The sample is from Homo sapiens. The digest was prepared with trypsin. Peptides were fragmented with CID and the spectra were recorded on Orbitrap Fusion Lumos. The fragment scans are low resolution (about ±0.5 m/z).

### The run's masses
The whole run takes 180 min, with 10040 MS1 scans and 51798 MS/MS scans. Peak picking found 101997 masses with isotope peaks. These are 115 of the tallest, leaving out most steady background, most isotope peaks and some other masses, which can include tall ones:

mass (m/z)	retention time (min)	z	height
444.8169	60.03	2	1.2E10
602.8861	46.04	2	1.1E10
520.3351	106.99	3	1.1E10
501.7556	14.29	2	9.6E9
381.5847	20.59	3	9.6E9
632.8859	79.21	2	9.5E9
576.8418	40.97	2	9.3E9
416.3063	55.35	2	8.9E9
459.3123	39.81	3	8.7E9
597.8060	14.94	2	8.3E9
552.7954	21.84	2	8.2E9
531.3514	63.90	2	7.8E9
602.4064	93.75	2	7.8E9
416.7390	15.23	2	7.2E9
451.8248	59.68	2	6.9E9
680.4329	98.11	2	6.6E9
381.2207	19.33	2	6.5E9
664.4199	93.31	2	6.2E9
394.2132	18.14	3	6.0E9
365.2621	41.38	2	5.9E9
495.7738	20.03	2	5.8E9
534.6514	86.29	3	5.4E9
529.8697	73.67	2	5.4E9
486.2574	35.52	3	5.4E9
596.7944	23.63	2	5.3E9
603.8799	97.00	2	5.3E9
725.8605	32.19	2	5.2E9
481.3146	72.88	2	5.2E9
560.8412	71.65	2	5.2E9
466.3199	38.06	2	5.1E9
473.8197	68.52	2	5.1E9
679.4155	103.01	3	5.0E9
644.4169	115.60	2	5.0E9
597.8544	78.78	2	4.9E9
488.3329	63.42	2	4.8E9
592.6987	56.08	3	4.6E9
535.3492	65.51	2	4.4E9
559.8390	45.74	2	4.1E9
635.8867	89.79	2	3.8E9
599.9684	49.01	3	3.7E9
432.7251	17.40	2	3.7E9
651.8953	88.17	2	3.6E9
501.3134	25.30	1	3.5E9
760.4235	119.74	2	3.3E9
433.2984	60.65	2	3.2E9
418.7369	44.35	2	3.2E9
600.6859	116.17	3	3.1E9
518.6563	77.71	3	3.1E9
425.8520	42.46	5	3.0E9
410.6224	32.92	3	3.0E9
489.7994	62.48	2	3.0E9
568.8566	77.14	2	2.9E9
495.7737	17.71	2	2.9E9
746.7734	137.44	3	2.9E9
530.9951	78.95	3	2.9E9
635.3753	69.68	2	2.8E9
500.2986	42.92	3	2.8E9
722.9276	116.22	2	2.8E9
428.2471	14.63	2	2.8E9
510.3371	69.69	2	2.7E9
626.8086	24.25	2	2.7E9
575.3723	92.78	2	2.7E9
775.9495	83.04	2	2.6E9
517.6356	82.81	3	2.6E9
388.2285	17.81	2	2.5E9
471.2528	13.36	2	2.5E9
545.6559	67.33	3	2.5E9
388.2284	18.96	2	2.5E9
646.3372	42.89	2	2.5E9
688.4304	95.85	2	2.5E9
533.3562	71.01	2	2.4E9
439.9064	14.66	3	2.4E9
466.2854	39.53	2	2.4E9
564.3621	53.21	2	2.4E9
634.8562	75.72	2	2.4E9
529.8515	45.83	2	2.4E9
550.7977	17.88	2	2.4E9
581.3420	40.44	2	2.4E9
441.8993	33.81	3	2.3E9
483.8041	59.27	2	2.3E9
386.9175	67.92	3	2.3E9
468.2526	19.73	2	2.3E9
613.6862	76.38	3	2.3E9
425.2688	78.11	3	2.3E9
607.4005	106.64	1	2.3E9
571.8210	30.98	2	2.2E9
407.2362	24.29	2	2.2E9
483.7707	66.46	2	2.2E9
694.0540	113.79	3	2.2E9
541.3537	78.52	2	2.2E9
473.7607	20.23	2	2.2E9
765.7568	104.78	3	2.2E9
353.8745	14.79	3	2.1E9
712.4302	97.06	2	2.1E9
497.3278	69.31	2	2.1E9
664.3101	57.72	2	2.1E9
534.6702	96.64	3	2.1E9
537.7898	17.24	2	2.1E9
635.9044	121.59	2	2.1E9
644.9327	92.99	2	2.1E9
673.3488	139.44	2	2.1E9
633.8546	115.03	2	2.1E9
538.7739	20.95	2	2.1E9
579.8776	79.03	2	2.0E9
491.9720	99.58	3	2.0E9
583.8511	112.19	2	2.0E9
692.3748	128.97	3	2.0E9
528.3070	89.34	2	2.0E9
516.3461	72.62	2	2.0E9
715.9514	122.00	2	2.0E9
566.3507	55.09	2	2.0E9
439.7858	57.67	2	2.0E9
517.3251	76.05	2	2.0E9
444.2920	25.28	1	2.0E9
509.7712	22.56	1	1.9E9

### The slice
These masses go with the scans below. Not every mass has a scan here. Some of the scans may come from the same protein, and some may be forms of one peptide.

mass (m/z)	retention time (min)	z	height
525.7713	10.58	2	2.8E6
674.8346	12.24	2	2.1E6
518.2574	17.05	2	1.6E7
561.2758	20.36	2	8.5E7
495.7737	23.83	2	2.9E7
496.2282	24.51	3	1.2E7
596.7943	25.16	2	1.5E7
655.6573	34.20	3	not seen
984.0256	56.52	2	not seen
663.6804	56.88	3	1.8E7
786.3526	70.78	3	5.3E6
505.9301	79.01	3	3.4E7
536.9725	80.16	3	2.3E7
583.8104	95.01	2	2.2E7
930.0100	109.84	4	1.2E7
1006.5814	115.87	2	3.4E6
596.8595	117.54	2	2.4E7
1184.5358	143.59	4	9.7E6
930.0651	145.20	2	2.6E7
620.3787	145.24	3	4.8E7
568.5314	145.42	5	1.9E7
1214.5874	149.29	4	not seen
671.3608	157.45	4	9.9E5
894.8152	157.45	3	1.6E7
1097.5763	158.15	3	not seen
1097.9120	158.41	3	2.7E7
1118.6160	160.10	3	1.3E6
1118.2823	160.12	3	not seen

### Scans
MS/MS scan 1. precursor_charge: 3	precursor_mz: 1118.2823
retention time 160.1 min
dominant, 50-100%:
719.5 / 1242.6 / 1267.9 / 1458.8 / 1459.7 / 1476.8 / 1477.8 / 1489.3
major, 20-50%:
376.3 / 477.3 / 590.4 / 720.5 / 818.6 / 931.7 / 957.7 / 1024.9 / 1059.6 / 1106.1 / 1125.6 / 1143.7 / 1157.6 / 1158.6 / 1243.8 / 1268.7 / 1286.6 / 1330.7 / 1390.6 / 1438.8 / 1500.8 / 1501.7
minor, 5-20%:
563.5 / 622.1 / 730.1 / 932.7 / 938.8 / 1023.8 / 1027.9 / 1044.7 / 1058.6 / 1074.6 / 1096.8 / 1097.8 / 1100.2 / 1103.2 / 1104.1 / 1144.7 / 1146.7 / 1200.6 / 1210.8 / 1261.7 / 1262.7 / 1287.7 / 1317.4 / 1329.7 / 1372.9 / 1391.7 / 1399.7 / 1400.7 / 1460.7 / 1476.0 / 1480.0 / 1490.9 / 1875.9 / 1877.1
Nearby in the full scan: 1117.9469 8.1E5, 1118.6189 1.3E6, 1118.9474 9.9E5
Assigned peaks: y1 +K[+229.1629] = 376.3, y2 +T = 477.3, y3 +L = 590.4, y4 +E = 719.5, y5 +V = 818.6, y6 +L = 931.7, y7 +Q = 1059.6, y8 +S = 1146.7, y9 +D = 1261.7, y15 = 1875.9, y15²⁺ = 938.8, b7 = 957.7, b8 +S = 1044.7, b9 +V = 1143.7, b10 +V = 1242.6, b11 +S = 1329.7, b12 +F = 1476.8, b22²⁺ = 1267.9, b23²⁺ +V = 1317.4, b9-H2O = 1125.6, b12-H2O = 1458.8, b26-H2O²⁺ = 1480.0, b24-H2O²⁺ or y10-H2O = 1372.9, y10 or y24²⁺ = 1390.6, y4+i = 720.5, y6+i = 932.7, b9+i = 1144.7, b10+i = 1243.8, y9+i = 1262.7, b12-H2O+i = 1459.7, b12+i = 1477.8
ID: [+229.1629]-EVDASLLSVVSFPAFAVEDSQLVELTK[+229.1629] with an M+1 precursor [99%]
From: Phosphorylase b kinase regulatory subunit alpha, skeletal muscle isoform (PHKA1, P46020)

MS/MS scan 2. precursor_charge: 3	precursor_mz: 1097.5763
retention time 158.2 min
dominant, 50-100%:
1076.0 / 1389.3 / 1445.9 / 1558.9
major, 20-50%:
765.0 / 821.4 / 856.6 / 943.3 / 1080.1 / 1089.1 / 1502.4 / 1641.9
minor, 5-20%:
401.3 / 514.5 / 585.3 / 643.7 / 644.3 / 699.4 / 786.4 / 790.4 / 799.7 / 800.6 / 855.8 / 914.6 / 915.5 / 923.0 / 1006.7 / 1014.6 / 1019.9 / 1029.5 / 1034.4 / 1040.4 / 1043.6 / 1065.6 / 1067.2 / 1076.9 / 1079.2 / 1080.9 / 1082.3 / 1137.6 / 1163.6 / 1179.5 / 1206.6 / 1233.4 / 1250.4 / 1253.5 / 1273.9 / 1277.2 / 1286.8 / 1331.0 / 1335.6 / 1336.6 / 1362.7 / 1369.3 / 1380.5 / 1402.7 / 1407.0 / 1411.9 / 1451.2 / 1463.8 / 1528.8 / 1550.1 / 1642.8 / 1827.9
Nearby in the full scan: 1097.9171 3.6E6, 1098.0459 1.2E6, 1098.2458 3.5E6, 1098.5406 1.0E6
Assigned peaks: y3 +LLR = 401.3, y4 +L = 514.5, y5 +A = 585.3, y6 +N = 699.4, y7 +S = 786.4, y8 +E = 915.5, y9 +Q = 1043.6, y10 +Y = 1206.6, y11 +E = 1335.6, y13 +GA = 1463.8, b5 = 790.4, b12 = 1528.8, b13 +I = 1641.9, b13²⁺ = 821.4, b14 +W = 1827.9, b14²⁺ = 914.6, b15²⁺ +G = 943.3, b23²⁺ = 1389.3, b24²⁺ +L = 1445.9, b25²⁺ +L = 1502.4, b26²⁺ +L = 1558.9, y11+i = 1336.6, b13+i = 1642.8
ID: [+229.1629]-FQLGDPTLNALEIWGAEYQESNALLLR [99%]
From: Phosphoribosylformylglycinamidine synthase (PFAS, O15067)

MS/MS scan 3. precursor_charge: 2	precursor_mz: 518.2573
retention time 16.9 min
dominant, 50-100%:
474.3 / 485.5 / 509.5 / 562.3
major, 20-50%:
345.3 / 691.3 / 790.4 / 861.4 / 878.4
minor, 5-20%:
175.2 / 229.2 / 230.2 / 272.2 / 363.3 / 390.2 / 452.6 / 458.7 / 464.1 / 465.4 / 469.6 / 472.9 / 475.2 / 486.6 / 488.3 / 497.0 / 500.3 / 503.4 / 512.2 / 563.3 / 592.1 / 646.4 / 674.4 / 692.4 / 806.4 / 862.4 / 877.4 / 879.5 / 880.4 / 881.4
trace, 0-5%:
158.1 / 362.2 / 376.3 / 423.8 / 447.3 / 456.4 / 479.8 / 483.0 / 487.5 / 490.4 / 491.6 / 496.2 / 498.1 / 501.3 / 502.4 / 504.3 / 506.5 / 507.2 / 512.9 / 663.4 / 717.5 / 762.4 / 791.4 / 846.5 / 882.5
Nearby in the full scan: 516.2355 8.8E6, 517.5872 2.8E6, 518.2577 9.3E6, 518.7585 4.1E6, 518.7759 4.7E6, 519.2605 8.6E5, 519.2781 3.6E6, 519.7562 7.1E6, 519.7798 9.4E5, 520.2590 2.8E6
Assigned peaks: y1 +R = 175.2, y3 +VA = 345.3, y4 +E = 474.3, y6 +GD = 646.4, b1 +[+229.1629]-C[+57.0215] = 390.2, b2 +G = 447.3, b3 +D = 562.3, b4 +E = 691.3, b5 +V = 790.4, b6 +A = 861.4, y1-NH3 = 158.1, y4-H2O = 456.4, a1 = 362.2, a4 = 663.4, a5 = 762.4, precursor-H2O²⁺ = 509.5, y4+i = 475.2, b3+i = 563.3, b4+i = 692.4, b5+i = 791.4, b6+i = 862.4
ID: [+229.1629]-C[+57.0215]GDEVAR [98%]
From: Phosphorylase b kinase regulatory subunit alpha, skeletal muscle isoform (PHKA1, P46020)

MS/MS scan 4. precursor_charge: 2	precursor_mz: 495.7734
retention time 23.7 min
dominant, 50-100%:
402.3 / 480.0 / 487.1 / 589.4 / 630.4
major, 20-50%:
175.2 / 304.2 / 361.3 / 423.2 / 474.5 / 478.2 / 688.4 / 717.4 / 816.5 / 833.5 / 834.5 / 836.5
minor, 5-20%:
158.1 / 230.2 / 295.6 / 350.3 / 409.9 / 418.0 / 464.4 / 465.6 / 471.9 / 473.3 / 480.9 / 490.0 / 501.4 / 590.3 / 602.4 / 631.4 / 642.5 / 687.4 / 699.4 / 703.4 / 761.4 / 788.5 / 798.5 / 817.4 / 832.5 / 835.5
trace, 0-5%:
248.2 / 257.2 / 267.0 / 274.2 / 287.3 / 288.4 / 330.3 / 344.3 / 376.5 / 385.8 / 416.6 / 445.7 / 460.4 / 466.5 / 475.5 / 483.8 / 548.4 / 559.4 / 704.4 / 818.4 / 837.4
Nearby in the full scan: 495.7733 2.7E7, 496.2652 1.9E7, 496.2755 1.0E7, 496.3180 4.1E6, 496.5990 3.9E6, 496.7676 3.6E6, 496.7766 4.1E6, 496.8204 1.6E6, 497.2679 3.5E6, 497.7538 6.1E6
Assigned peaks: y1 +R = 175.2, y2 +V = 274.2, y3 +S = 361.3, y5 +VE = 589.4, y5²⁺ = 295.6, b1 +[+229.1629]-G = 287.3, b2 +D = 402.3, b3 +V = 501.4, b4 +E = 630.4, b5 +S = 717.4, b6 +V = 816.5, y1-NH3 = 158.1, y2-NH3 = 257.2, y3-NH3 = 344.3, y6-NH3 = 687.4, b5-H2O = 699.4, b6-H2O = 798.5, a4 = 602.4, a6 = 788.5, a3 or y4-NH3 = 473.3, precursor-H2O²⁺ = 487.1, y5+i = 590.3, b4+i = 631.4, b6+i = 817.4
ID: [+229.1629]-GDVESVR [99%]
From: ATP-dependent RNA helicase DHX33 (DHX33, Q9H6R0)

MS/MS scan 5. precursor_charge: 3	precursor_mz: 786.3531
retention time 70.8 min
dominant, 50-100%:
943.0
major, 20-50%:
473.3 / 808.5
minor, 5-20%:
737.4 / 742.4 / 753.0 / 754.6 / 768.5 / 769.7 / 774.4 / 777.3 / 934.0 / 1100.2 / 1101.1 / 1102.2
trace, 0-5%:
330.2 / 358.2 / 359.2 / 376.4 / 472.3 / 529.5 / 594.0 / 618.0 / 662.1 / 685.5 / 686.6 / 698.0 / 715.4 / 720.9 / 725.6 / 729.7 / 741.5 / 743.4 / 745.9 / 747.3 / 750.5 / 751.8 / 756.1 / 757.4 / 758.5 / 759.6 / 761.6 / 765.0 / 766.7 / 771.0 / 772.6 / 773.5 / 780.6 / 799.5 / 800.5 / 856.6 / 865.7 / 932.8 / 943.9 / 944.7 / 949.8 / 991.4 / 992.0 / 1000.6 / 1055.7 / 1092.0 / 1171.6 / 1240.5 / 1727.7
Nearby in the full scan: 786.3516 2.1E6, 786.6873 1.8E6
Assigned peaks: y1 +K[+229.1629] = 376.4, y4 +GME[+21.9819] = 715.4, y5 +G = 772.6, y8²⁺ +GGG = 472.3, y10²⁺ +GG = 529.5, y11²⁺ +E = 594.0, y13²⁺ +WE = 751.8, y14²⁺ +N = 808.5, y17²⁺ +PGD = 943.0, b2 +[+229.1629]-QD = 473.3, b5 +PGD = 742.4, b6 +N = 856.6, b8 +WE = 1171.6, b13²⁺ = 765.0, y5-H2O = 754.6, y17-H2O²⁺ = 934.0, precursor-H2O³⁺ = 780.6, b5+i = 743.4
ID: [+229.1629]-QDPGDNWEEGGGGGGGMEK[+229.1629] plus a sodium ion in place of a proton (+21.982 Da), site not determined [90%]
From: Protein CDV3 homolog (CDV3, Q9UKY7)

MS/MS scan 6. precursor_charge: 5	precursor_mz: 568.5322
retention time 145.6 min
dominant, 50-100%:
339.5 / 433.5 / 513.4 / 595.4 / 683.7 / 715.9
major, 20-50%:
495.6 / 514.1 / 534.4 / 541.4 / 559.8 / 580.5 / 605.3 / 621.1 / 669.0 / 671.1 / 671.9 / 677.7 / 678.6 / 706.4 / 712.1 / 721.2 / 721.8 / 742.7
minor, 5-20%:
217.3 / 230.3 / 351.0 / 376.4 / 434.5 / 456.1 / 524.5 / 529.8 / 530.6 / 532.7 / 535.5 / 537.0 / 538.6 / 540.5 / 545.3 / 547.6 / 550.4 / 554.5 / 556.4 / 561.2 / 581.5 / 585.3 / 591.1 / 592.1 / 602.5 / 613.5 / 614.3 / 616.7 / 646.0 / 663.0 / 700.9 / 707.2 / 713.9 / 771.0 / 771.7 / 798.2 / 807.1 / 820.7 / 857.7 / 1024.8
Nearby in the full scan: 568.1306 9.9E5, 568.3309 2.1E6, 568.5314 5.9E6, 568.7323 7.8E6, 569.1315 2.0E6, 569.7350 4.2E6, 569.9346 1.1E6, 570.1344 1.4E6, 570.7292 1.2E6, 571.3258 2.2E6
Assigned peaks: y1 +K[+229.1629] = 376.4, y10²⁺ = 713.9, y14³⁺ = 605.3, b12²⁺ = 742.7
ID: [+229.1629]-VLQLINDNTATALSYGVFRRK[+229.1629] with an M+1 precursor [45%]; else other [55%]
From: Hypoxia up-regulated protein 1 (HYOU1, Q9Y4L1), if the peptide is right

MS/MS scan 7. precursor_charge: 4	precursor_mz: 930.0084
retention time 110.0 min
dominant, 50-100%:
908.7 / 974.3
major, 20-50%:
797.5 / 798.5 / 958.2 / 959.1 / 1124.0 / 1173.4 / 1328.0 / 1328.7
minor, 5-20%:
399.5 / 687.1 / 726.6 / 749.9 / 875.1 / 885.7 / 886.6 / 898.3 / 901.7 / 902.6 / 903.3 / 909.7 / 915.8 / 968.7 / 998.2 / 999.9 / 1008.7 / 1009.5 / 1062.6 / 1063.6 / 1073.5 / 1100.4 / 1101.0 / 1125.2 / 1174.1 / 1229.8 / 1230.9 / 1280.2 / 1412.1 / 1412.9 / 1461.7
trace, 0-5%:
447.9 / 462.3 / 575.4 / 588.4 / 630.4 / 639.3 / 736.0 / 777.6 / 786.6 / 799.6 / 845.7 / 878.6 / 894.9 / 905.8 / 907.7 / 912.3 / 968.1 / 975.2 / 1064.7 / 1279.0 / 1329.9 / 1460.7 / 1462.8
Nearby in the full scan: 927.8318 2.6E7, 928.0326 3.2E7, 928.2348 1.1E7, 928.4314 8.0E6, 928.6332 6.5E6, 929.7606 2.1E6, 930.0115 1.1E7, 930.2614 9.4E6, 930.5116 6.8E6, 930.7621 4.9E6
Assigned peaks: y18²⁺ = 958.2, y19²⁺ +T = 1009.5, y20²⁺ +E = 1073.5, y21²⁺ +T = 1124.0, y22²⁺ +V = 1173.4, y23²⁺ +I = 1229.8, y25²⁺ +PV = 1328.0, y28²⁺ +PPA = 1460.7, y28³⁺ = 974.3, y29³⁺ +A = 998.2, b5 = 726.6, b6 +A = 797.5, b9 +PPA = 1062.6, b6+i = 798.5
ID: [+229.1629]-TAPVQAPPAPVIVTETPEPAM[+15.9949]TSGVYRPPGARLT [80%]; else [+229.1629]-TAPVQAPPAPVIVTETPEPAMTSGVYRPP[+15.9949]GARLT [10%]
From: Protein CDV3 homolog (CDV3, Q9UKY7)

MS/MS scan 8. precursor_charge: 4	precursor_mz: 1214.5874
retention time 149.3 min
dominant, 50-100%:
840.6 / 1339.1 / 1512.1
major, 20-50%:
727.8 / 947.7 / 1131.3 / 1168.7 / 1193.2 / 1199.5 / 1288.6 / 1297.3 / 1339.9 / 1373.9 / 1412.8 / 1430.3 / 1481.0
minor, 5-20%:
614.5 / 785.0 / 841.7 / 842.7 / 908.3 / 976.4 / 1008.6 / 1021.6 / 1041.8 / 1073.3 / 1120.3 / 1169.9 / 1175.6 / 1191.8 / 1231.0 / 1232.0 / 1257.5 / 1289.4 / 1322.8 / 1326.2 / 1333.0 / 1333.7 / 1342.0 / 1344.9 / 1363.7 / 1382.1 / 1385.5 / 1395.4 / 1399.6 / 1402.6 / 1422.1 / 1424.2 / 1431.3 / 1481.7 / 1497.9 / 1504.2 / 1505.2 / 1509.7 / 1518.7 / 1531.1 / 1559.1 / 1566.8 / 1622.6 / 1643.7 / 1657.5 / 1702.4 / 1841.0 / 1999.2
Assigned peaks: y8 = 1008.6, y12²⁺ = 785.0, y20²⁺ = 1232.0, y21²⁺ +I = 1288.6, y23²⁺ +GL = 1373.9, y25²⁺ +TN = 1481.0, y29³⁺ = 1168.7, y33³⁺ = 1339.1, y38³⁺ = 1509.7, b4 = 614.5, b6 +LI = 840.6, b14²⁺ = 947.7, b22²⁺ = 1326.2, b37³⁺ = 1512.1, b5 or y11²⁺ = 727.8, y18²⁺ or b18-H2O²⁺ = 1131.3, b6+i = 841.7
ID: [+229.1629]-VTLALIPLWDMC[+57.0215]NHTNGLITTGYN[+0.9840]LEDDRC[+57.0215]EC[+57.0215]VALQDFR with an M+1 precursor [65%]; else [+229.1629]-VTLALIPLWDMC[+57.0215]NHTNGLITTGYNLEDDRC[+57.0215]EC[+57.0215]VALQDFR with an M+2 precursor [20%]; else other [15%]
From: Actin-histidine N-methyltransferase (SETD3, Q86TU7)

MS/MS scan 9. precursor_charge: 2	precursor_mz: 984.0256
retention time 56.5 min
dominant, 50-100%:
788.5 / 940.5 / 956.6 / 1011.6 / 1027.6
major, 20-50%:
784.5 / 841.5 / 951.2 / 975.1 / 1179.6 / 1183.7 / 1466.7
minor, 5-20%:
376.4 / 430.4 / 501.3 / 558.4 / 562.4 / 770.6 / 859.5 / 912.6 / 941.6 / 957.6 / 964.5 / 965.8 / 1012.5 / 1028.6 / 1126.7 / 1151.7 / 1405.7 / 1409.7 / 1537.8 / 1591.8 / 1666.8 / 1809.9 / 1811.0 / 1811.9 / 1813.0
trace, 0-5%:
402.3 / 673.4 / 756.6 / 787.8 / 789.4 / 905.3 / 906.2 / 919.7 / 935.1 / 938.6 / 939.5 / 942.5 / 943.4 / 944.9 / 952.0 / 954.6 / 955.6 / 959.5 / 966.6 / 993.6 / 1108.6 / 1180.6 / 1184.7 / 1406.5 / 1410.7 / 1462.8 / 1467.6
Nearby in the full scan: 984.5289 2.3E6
Assigned peaks: y1 +K[+229.1629] = 376.4, y3 +GE = 562.4, y5 +PE = 788.5, y6 +A = 859.5, y7 +P = 956.6, y8 +A = 1027.6, y9 +V = 1126.7, y10 +G = 1183.7, y12 +PE = 1409.7, y13 +G = 1466.7, y14 +A = 1537.8, y15 +E = 1666.8, b2 +[+229.1629]-AE = 430.4, b3 +A = 501.3, b4 +G = 558.4, b6 +PE = 784.5, b7 +G = 841.5, b8 +V = 940.5, b9 +A = 1011.6, b11 +PA = 1179.6, b13 +PE = 1405.7, b14 +G = 1462.8, b15 +E = 1591.8, y4-H2O = 673.4, y5-H2O = 770.6, y7-H2O = 938.6, y7-NH3 = 939.5, b9-H2O = 993.6, a2 = 402.3, a6 = 756.6, a8 = 912.6, a11 = 1151.7, precursor-H2O²⁺ = 975.1, y5+i = 789.4, b8+i = 941.6, y7+i = 957.6, b9+i = 1012.5, y8+i = 1028.6, b11+i = 1180.6, y10+i = 1184.7, b13+i = 1406.5, y12+i = 1410.7, y13+i = 1467.6
ID: [+229.1629]-AEAGPEGVAPAPEGEK[+229.1629] [99%]
From: Hypoxia up-regulated protein 1 (HYOU1, Q9Y4L1)

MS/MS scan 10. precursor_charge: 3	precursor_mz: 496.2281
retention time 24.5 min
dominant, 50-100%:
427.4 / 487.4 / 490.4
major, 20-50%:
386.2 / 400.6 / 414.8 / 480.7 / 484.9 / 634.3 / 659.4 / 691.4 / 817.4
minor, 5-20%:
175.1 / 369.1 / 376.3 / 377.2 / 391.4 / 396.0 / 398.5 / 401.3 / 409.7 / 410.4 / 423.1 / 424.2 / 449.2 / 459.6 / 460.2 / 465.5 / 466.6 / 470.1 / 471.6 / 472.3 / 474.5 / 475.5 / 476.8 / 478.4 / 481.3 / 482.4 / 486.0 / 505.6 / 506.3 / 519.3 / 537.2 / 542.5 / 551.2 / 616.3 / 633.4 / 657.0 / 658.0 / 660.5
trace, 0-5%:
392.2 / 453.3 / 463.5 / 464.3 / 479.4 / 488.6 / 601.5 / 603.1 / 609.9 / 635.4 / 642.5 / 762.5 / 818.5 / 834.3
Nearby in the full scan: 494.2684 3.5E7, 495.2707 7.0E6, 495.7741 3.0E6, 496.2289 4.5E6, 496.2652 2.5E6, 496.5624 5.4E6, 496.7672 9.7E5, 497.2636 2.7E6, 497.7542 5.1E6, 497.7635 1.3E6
Assigned peaks: y1 +R = 175.1, y3 +PN = 386.2, y5 +C[+57.0215]I = 659.4, y6²⁺ +H = 398.5, y7²⁺ +G = 427.4, y8²⁺ +N[+0.9840] = 484.9, b2 +[+229.1629]-C[+57.0215]E = 519.3, b3 +N[+0.9840] = 634.3, b4 +G = 691.4, b5²⁺ +H = 414.8, b7²⁺ +C[+57.0215]I = 551.2, b9²⁺ +PN = 657.0, y4-H2O = 481.3, b3-H2O = 616.3, precursor-H2O³⁺ = 490.4, b3+i = 635.4, y5+i = 660.5
ID: [+229.1629]-C[+57.0215]EN[+0.9840]GHC[+57.0215]IPNR [99%]
From: Sortilin-related receptor (SORL1, Q92673)

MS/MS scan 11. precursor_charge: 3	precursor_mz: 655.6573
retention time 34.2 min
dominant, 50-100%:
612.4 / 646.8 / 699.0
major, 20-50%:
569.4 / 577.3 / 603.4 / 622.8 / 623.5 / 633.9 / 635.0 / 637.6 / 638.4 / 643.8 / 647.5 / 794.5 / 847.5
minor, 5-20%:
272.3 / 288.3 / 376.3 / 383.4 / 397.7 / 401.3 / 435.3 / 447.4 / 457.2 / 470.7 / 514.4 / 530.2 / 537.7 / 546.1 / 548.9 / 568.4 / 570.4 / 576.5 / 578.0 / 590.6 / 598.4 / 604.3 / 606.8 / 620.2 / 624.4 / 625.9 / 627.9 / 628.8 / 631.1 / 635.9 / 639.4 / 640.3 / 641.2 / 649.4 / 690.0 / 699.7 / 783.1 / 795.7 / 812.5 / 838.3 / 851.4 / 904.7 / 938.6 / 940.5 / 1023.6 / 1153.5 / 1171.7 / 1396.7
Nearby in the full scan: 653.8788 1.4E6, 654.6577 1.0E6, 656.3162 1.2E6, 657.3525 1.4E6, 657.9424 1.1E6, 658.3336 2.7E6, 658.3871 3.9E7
Assigned peaks: y2 +PR = 272.3, y3 +E = 401.3, y5 +PA = 569.4, y8 +PGA = 794.5, y8²⁺ = 397.7, y9 +G = 851.4, y10 +S = 938.6, y15²⁺ = 641.2, b4 = 530.2, b8 = 812.5, b9²⁺ +G = 435.3, b10 +A = 940.5, b10²⁺ = 470.7, b11²⁺ +S = 514.4, b13 +SG = 1171.7, b14²⁺ +P = 635.0, b16 +GA = 1396.7, b16²⁺ = 699.0, b18²⁺ +PA = 783.1, b19²⁺ +E = 847.5, y13-H2O²⁺ = 568.4, b14-H2O²⁺ = 625.9, b16-H2O²⁺ = 690.0, b19-H2O²⁺ = 838.3, y12²⁺ or b12-H2O²⁺ = 548.9, y13²⁺ or b13-H2O²⁺ = 577.3, y5+i = 570.4
ID: [+229.1629]-GAGDPGGAGASSGPGAPAEPR [99%]
From: Multiple epidermal growth factor-like domains protein 8 (MEGF8, Q7Z7M0)

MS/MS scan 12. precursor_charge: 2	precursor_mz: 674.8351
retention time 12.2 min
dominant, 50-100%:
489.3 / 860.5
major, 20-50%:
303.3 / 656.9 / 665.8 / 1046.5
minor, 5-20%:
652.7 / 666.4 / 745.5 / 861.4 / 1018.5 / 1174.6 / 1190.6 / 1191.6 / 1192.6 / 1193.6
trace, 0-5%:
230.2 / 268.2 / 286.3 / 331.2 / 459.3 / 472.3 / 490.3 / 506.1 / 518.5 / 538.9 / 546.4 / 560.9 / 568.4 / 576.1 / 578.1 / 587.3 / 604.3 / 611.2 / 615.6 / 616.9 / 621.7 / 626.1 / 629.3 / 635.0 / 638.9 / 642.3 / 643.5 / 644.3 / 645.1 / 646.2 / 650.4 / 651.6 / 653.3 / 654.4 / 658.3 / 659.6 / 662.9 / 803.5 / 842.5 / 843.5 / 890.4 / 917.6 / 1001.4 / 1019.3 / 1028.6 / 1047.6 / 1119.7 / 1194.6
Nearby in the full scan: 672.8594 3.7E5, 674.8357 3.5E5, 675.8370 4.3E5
Assigned peaks: y4 = 489.3, y5 +D = 604.3, y7 +QA = 803.5, y8 +S = 890.4, y9 +Q = 1018.5, b1 +[+229.1629]-T = 331.2, b2 +Q = 459.3, b3 +S = 546.4, b5 +QA = 745.5, b6 +D = 860.5, b7 +G = 917.6, b8 +E = 1046.5, b9 +Q = 1174.6, y2-NH3 = 286.3, y4-NH3 = 472.3, y5-NH3 = 587.3, y6-NH3 = 658.3, b6-H2O = 842.5, b8-H2O = 1028.6, y2 or a1 = 303.3, precursor-H2O²⁺ = 665.8, y4+i = 490.3, b6+i = 861.4, b8+i = 1047.6
ID: [+229.1629]-TQSQADGEQR [99%]
From: Membrane-associated phosphatidylinositol transfer protein 2 (PITPNM2, Q9BZ72)

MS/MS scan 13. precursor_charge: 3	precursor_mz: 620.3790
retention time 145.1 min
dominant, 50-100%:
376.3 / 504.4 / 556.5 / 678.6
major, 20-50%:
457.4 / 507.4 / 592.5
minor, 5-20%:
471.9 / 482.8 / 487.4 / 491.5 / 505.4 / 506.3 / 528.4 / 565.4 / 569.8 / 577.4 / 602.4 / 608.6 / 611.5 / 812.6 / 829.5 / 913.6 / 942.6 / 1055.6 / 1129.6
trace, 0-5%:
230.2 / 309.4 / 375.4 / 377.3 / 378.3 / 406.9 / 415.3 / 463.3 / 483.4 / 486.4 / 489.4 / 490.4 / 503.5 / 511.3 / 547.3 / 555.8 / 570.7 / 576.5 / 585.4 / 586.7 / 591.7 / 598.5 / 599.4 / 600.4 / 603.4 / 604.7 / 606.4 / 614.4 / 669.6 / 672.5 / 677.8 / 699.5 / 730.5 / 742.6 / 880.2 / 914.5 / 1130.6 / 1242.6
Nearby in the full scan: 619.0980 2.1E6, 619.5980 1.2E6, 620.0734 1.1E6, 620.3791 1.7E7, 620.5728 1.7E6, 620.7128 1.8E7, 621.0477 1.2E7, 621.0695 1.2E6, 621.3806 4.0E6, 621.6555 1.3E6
Assigned peaks: y1 +K[+229.1629] = 376.3, y2 +Q = 504.4, y4 +LL = 730.5, b3 +[+229.1629]-EIL = 585.4, b4 +N = 699.5, b5 +L = 812.6, b6 +T = 913.6, b6²⁺ = 457.4, b8 +SE = 1129.6, b8²⁺ = 565.4, b10²⁺ +LL = 678.6, y2-H2O = 486.4, y3-NH3 = 600.4, b8-H2O²⁺ = 556.5, y1+i = 377.3, y2+i = 505.4, b6+i = 914.5, b8+i = 1130.6
ID: [+229.1629]-EILNLTSELLQK[+229.1629] [99%]
From: Actin-histidine N-methyltransferase (SETD3, Q86TU7)

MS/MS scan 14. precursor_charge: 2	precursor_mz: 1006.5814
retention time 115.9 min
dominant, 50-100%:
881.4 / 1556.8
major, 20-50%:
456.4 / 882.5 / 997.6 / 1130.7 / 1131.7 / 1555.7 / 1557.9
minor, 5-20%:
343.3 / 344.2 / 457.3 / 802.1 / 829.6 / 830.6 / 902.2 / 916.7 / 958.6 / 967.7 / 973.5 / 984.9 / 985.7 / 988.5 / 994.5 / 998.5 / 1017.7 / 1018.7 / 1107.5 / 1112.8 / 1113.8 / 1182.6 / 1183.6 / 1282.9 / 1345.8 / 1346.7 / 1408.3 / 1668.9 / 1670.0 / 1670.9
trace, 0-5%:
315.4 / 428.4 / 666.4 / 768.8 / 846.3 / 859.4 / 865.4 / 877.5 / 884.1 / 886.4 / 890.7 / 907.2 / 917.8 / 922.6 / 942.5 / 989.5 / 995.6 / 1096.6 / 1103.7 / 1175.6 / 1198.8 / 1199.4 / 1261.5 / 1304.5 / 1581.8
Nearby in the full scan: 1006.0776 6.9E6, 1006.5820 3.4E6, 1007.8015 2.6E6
Assigned peaks: y5 = 916.7, y6 +T = 1017.7, y7 +N = 1131.7, y11 = 1556.8, y12 +I = 1670.0, b1 +[+229.1629]-L = 343.3, b2 +I = 456.4, b6 = 881.4, b7 +N = 995.6, b8 +T = 1096.6, a1 = 315.4, a2 = 428.4, a7 = 967.7, precursor-H2O²⁺ = 997.6, b2+i = 457.3, y5+i = 917.8, y11+i = 1557.9, y12+i = 1670.9
ID: [+229.1629]-LIGDRPNTYIYTK[+229.1629] [55%]; else other [45%]
From: Fatty acyl-CoA reductase 1 (FAR1, Q8WVX9), if the peptide is right

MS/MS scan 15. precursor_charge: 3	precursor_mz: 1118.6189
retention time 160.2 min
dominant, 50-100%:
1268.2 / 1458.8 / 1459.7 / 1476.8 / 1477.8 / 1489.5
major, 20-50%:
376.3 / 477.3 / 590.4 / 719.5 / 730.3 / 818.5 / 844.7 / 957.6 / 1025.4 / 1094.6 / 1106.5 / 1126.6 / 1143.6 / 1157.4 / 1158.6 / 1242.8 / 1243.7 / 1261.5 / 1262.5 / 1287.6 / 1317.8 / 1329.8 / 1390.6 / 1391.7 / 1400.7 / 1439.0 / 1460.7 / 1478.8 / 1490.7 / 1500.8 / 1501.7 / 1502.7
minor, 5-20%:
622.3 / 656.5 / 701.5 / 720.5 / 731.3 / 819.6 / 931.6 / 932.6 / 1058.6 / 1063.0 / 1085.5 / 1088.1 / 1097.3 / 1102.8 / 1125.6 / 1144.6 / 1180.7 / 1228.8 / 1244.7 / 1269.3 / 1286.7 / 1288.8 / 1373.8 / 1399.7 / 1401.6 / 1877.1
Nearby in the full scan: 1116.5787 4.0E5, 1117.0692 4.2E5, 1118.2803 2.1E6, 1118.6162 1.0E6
Assigned peaks: y1 +K[+229.1629] = 376.3, y2 +T = 477.3, y3 +L = 590.4, y4 +E = 719.5, y5 +V = 818.5, y6 +L = 931.6, y10 = 1391.7, y15 = 1877.1, y24²⁺ = 1390.6, b7 = 957.6, b9 +SV = 1143.6, b10 +V = 1242.8, b11 +S = 1329.8, b12 +F = 1476.8, b22²⁺ = 1268.2, b23²⁺ +V = 1317.8, b25²⁺ +EL = 1439.0, b26²⁺ +T = 1489.5, y4-H2O = 701.5, y10-H2O = 1373.8, b9-H2O = 1125.6, b12-H2O = 1458.8, b19-H2O²⁺ = 1094.6, y4+i = 720.5, b9+i = 1144.6, b10+i = 1243.7
ID: [+229.1629]-EVDASLLSVVSFPAFAVEDSQ[+0.9840]LVELTK[+229.1629] with an M+1 precursor [50%]; else [+229.1629]-EVDASLLSVVSFPAFAVEDSQLVELTK[+229.1629] with an M+2 precursor [35%]
From: Phosphorylase b kinase regulatory subunit alpha, skeletal muscle isoform (PHKA1, P46020)

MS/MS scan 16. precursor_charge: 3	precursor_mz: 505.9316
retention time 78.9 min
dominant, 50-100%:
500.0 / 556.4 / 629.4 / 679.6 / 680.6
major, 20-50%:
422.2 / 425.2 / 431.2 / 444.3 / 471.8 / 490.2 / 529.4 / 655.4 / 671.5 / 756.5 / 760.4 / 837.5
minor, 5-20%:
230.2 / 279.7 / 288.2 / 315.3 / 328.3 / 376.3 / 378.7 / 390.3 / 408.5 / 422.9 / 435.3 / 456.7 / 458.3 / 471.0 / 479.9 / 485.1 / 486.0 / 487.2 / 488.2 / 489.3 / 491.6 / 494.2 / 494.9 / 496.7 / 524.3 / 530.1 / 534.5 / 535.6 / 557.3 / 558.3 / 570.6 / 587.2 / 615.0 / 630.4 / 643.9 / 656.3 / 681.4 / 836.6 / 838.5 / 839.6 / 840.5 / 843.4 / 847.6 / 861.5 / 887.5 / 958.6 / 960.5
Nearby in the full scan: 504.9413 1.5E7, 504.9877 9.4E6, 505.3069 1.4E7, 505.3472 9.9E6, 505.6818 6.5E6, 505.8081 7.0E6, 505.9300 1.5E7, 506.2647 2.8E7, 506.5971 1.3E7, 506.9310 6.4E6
Assigned peaks: y2 +LR = 288.2, y3 +H = 425.2, y4 +M = 556.4, y5 +V = 655.4, y5²⁺ = 328.3, y6 +T = 756.5, y6²⁺ = 378.7, y7 +M = 887.5, y7²⁺ = 444.3, y8 +A = 958.6, y8²⁺ = 479.9, b1 +[+229.1629]-C[+57.0215] = 390.3, b2 +P = 487.2, b3 +A = 558.3, b4 +A = 629.4, b5 +M = 760.4, b6 +T = 861.5, b6²⁺ = 431.2, b7 +V = 960.5, b9²⁺ +MH = 615.0, b10²⁺ +L = 671.5, b6-H2O²⁺ = 422.2, b7-H2O²⁺ = 471.8, precursor-H2O³⁺ = 500.0, y4+i = 557.3, b4+i = 630.4, y5+i = 656.3
ID: [+229.1629]-C[+57.0215]PAAMTVMHLR [99%]
From: Polycomb complex protein BMI-1 (BMI1, P35226)

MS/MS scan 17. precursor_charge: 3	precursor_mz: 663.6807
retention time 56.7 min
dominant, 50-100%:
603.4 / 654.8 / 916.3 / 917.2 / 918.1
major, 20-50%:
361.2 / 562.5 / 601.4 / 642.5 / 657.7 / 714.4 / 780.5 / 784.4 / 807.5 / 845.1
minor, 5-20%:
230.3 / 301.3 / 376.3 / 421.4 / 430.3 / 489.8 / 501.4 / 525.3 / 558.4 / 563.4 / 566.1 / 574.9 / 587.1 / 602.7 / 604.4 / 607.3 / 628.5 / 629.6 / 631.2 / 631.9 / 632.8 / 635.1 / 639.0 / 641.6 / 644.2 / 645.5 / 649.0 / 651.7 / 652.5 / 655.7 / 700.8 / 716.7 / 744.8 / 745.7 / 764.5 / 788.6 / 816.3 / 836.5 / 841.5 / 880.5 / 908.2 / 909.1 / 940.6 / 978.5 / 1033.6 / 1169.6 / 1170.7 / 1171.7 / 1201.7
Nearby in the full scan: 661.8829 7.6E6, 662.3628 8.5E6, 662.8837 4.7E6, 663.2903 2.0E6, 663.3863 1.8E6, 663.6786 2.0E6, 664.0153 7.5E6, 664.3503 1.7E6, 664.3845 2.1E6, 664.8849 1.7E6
Assigned peaks: -
ID: not identified

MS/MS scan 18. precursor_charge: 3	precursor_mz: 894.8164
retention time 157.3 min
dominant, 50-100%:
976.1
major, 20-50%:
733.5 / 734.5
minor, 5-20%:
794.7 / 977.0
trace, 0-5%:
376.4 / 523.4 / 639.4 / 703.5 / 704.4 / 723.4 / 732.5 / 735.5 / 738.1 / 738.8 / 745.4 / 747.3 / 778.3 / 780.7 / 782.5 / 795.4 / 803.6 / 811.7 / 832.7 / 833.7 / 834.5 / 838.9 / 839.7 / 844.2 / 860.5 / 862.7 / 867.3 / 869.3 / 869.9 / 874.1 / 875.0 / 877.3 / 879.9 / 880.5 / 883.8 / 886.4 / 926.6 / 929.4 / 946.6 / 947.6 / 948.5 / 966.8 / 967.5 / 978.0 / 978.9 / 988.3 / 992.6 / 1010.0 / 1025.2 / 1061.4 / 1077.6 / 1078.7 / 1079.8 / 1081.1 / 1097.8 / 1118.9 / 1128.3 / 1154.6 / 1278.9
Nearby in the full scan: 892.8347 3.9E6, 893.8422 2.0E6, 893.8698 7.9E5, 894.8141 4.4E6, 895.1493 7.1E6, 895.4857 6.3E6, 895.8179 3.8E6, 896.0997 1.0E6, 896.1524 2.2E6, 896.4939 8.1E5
Assigned peaks: y1 +K[+229.1629] = 376.4, y4 +PLF = 733.5, y6 +NV = 946.6, y7 +M = 1077.6, b12²⁺ = 803.6, b13²⁺ +M = 869.3, b11-H2O²⁺ = 738.1, b12-H2O²⁺ = 794.7
ID: [+229.1629]-ENFGPFQNLESLMNVPLFK[+229.1629] [90%]
From: Transcription elongation factor, mitochondrial (TEFM, Q96QE5)

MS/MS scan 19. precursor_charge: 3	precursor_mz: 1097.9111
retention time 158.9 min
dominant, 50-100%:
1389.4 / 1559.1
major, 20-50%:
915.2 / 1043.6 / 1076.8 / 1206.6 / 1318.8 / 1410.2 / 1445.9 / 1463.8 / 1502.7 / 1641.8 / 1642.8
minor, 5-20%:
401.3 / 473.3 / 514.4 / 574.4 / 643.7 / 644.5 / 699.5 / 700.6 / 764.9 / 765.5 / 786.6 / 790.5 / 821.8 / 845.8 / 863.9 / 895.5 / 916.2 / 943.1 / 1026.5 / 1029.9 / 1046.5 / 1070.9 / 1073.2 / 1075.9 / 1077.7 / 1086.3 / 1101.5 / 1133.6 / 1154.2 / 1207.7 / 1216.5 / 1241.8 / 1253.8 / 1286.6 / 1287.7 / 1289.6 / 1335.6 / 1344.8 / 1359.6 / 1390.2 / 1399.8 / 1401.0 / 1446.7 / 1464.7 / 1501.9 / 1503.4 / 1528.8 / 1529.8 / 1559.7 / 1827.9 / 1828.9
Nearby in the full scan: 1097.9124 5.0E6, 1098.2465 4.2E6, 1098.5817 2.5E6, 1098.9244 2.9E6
Assigned peaks: y3 +LLR = 401.3, y4 +L = 514.4, y6 +NA = 699.5, y7 +S = 786.6, y9 +QE = 1043.6, y10 +Y = 1206.6, y11 +E = 1335.6, y13 +GA = 1463.8, b5 = 790.5, b8 +PTL = 1101.5, b10 +NA = 1286.6, b11 +L = 1399.8, b12 +E = 1528.8, b12²⁺ = 764.9, b13 +I = 1641.8, b13²⁺ = 821.8, b14 +W = 1827.9, b15²⁺ +G = 943.1, b23²⁺ = 1389.4, b24²⁺ +L = 1445.9, b25²⁺ +L = 1502.7, b26²⁺ +L = 1559.1, y9-NH3 = 1026.5, b21-H2O²⁺ = 1287.7, b22-H2O²⁺ = 1344.8, y10+i = 1207.7, y13+i = 1464.7, b12+i = 1529.8, b13+i = 1642.8, b14+i = 1828.9
ID: [+229.1629]-FQLGDPTLNALEIWGAEYQESNALLLR with an M+1 precursor [75%]; else [+229.1629]-FQLGDPTLN[+0.9840]ALEIWGAEYQESNALLLR [10%]
From: Phosphoribosylformylglycinamidine synthase (PFAS, O15067)

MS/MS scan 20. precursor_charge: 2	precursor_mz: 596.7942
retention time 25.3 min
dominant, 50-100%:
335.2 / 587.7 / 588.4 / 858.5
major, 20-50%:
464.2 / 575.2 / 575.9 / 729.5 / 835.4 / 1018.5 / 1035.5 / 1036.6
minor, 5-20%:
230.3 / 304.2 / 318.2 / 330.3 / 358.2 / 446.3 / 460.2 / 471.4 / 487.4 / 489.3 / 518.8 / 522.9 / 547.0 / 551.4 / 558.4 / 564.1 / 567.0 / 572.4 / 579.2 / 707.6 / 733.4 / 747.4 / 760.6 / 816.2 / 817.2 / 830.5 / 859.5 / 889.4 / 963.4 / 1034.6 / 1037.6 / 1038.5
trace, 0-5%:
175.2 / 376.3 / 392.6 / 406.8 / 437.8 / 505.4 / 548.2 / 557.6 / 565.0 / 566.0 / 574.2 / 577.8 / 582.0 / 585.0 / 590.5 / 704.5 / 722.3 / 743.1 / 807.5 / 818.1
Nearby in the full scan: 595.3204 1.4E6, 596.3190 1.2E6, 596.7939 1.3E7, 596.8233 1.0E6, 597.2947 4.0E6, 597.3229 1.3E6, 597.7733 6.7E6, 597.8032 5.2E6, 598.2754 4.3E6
Assigned peaks: y1 +R = 175.2, y2 +C[+57.0215] = 335.2, y3 +E = 464.2, y5 +EE = 722.3, y6 +L = 835.4, b1 +[+229.1629]-Q = 358.2, b2 +L = 471.4, b4 +EE = 729.5, b5 +E = 858.5, b6 +C[+57.0215] = 1018.5, y2-NH3 = 318.2, y3-H2O = 446.3, y4-H2O = 575.2, a1 = 330.3, a3 = 572.4, a5 = 830.5, precursor-H2O²⁺ = 587.7, b5+i = 859.5
ID: [+229.1629]-QLEEEC[+57.0215]R [90%]
From: Actin filament-associated protein 1 (AFAP1, Q8N556)

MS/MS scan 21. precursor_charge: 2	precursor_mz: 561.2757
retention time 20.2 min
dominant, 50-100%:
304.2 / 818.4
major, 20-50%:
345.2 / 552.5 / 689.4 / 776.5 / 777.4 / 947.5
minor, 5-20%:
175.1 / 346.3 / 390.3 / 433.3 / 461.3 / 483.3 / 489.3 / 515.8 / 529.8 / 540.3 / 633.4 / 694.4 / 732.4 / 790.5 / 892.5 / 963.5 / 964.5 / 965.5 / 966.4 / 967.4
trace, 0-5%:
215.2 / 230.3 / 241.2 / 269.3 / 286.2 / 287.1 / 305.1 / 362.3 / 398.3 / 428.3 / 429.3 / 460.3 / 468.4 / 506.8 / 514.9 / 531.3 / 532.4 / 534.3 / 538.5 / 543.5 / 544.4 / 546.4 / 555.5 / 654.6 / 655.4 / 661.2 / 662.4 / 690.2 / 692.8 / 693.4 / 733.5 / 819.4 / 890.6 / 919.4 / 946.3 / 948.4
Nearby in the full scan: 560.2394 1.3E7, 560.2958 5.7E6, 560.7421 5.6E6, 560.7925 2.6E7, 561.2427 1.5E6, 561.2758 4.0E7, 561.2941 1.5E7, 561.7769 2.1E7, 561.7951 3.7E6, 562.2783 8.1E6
Assigned peaks: y1 +R = 175.1, y2 +E = 304.2, y3 +E = 433.3, y5 +AE = 633.4, y6 +V = 732.4, b1 +[+229.1629]-C[+57.0215] = 390.3, b2 +V = 489.3, b4 +AE = 689.4, b5 +E = 818.4, b6 +E = 947.5, y2-H2O = 286.2, y2-NH3 = 287.1, a1 = 362.3, a2 = 461.3, a5 = 790.5, precursor-H2O²⁺ = 552.5, b4+i = 690.2, y6+i = 733.5, b5+i = 819.4, b6+i = 948.4
ID: [+229.1629]-C[+57.0215]VAEEER [85%]; else other [15%]
From: Phosphoribosylformylglycinamidine synthase (PFAS, O15067)

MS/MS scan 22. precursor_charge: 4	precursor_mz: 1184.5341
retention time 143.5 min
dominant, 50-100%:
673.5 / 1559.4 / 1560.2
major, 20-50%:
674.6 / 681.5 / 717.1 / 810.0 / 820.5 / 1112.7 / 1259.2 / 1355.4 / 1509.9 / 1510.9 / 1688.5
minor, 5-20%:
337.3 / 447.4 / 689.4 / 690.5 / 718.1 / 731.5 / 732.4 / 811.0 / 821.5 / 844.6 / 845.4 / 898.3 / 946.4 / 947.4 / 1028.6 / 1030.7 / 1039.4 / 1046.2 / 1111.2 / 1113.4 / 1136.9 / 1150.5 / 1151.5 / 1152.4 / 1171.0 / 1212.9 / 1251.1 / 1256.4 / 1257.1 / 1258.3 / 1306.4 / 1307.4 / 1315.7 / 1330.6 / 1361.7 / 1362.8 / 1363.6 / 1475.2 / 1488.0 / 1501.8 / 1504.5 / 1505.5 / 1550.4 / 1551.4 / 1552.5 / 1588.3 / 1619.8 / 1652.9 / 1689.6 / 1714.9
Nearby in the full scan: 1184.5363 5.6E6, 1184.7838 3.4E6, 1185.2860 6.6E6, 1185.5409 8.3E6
Assigned peaks: y2 +AK[+229.1629] = 447.4, y4 +PE = 673.5, y4²⁺ = 337.3, y5 +F = 820.5, y10 = 1361.7, y10²⁺ = 681.5, y11²⁺ +A = 717.1, y13²⁺ +GE = 810.0, y18²⁺ = 1112.7, y24²⁺ = 1488.0, b5 = 731.5, b6 +L = 844.6, b21²⁺ = 1330.6, b24²⁺ +C[+57.0215]QA = 1509.9, b25²⁺ +V = 1559.4, y21-H2O²⁺ = 1306.4, b25-H2O²⁺ = 1550.4, b8 or y7-H2O = 1030.7, y4+i = 674.6, y5+i = 821.5, b6+i = 845.4, y10+i = 1362.8
ID: [+229.1629]-TASLELGEDDDEQEDDDIEYFC[+57.0215]QAVGEAPSEDLFPEAK[+229.1629] [90%]
From: Suppressor of SWI4 1 homolog (PPAN, Q9NQ55)

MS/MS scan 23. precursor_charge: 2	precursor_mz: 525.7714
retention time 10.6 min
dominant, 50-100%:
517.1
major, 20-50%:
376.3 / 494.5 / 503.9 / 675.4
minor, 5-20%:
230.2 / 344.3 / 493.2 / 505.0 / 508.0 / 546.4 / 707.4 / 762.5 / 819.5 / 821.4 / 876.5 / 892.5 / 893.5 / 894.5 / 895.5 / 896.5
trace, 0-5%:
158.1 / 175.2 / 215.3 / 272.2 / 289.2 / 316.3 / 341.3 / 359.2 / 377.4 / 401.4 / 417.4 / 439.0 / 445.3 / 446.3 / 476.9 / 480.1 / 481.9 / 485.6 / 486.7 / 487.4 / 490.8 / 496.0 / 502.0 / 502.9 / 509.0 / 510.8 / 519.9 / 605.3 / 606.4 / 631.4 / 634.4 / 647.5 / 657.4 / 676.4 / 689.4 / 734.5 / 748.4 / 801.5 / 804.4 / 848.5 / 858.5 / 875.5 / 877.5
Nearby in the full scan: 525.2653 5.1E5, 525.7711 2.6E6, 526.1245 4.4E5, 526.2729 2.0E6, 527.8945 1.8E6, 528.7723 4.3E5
Assigned peaks: y1 +R = 175.2, y3 +GG = 289.2, y4 +S = 376.3, y6 +TE = 606.4, y7 +T = 707.4, b1 +[+229.1629]-N = 344.3, b2 +T = 445.3, b3 +T = 546.4, b4 +E = 675.4, b5 +S = 762.5, b6 +G = 819.5, b7 +G = 876.5, y1-NH3 = 158.1, y3-NH3 = 272.2, y4-NH3 = 359.2, b4-H2O = 657.4, a4 = 647.5, precursor-H2O²⁺ = 517.1, y4+i = 377.4, b4+i = 676.4, b7+i = 877.5
ID: [+229.1629]-NTTESGGR [99%]
From: Cysteine-rich PDZ-binding protein (CRIPT, Q9P021)

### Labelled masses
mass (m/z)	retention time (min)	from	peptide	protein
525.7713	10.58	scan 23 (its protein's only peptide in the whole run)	[+229.1629]-NTTESGGR	CRIPT (rests on one peptide)
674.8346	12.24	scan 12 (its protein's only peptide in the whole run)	[+229.1629]-TQSQADGEQR	PITPNM2 (rests on one peptide)
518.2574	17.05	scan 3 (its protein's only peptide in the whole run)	[+229.1629]-C[+57.0215]GDEVAR	PHKA1 (rests on one peptide)
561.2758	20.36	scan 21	[+229.1629]-C[+57.0215]VAEEER	PFAS
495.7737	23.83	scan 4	[+229.1629]-GDVESVR	DHX33
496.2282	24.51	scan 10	[+229.1629]-C[+57.0215]EN[+0.9840]GHC[+57.0215]IPNR	SORL1
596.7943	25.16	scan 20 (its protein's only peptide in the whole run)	[+229.1629]-QLEEEC[+57.0215]R	AFAP1 (rests on one peptide)
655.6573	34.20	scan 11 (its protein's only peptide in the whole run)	[+229.1629]-GAGDPGGAGASSGPGAPAEPR	MEGF8 (rests on one peptide)
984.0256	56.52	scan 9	[+229.1629]-AEAGPEGVAPAPEGEK[+229.1629]	HYOU1
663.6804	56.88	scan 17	unknown	-
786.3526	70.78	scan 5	[+229.1629]-QDPGDNWEEGGGGGGGMEK[+229.1629] + a sodium ion in place of a proton (+21.982 Da) (site open)	CDV3
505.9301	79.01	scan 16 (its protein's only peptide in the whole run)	[+229.1629]-C[+57.0215]PAAMTVMHLR	BMI1 (rests on one peptide)
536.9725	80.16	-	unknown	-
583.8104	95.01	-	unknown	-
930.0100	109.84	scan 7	[+229.1629]-TAPVQAPPAPVIVTETPEPAM[+15.9949]TSGVYRPPGARLT (site uncertain)	CDV3
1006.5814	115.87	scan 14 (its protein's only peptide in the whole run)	[+229.1629]-LIGDRPNTYIYTK[+229.1629] (uncertain)	FAR1, if the peptide is right (rests on one peptide)
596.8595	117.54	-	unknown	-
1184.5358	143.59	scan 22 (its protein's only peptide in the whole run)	[+229.1629]-TASLELGEDDDEQEDDDIEYFC[+57.0215]QAVGEAPSEDLFPEAK[+229.1629]	PPAN (rests on one peptide)
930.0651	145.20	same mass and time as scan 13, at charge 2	[+229.1629]-EILNLTSELLQK[+229.1629]	SETD3
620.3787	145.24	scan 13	[+229.1629]-EILNLTSELLQK[+229.1629]	SETD3
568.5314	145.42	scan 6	[+229.1629]-VLQLINDNTATALSYGVFRRK[+229.1629] with an M+1 precursor (only a guess)	HYOU1, if the peptide is right
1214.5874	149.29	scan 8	[+229.1629]-VTLALIPLWDMC[+57.0215]NHTNGLITTGYN[+0.9840]LEDDRC[+57.0215]EC[+57.0215]VALQDFR with an M+1 precursor (uncertain)	SETD3
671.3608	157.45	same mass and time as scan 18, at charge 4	[+229.1629]-ENFGPFQNLESLMNVPLFK[+229.1629]	TEFM
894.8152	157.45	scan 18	[+229.1629]-ENFGPFQNLESLMNVPLFK[+229.1629]	TEFM
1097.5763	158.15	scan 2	[+229.1629]-FQLGDPTLNALEIWGAEYQESNALLLR	PFAS
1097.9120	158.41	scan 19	[+229.1629]-FQLGDPTLNALEIWGAEYQESNALLLR with an M+1 precursor (uncertain)	PFAS
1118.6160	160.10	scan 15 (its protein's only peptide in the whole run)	[+229.1629]-EVDASLLSVVSFPAFAVEDSQ[+0.9840]LVELTK[+229.1629] with an M+1 precursor (uncertain)	PHKA1 (rests on one peptide)
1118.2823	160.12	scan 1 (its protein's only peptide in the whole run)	[+229.1629]-EVDASLLSVVSFPAFAVEDSQLVELTK[+229.1629] with an M+1 precursor	PHKA1 (rests on one peptide)

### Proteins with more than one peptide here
- Scans 1, 3 and 15: 2 peptides of Phosphorylase b kinase regulatory subunit alpha, skeletal muscle isoform (PHKA1, P46020). These scans cover residues 254-280 and 656-662 of its 1223 residues.
- Scans 2, 19 and 21: 2 peptides of Phosphoribosylformylglycinamidine synthase (PFAS, O15067). These scans cover residues 542-568 and 1027-1033 of its 1338 residues.
- Scans 5 and 7: 2 peptides of Protein CDV3 homolog (CDV3, Q9UKY7). These scans cover residues 118-136 and 144-177 of its 258 residues.
- Scans 8 and 13: 2 peptides of Actin-histidine N-methyltransferase (SETD3, Q86TU7). These scans cover residues 24-35 and 266-304 of its 594 residues.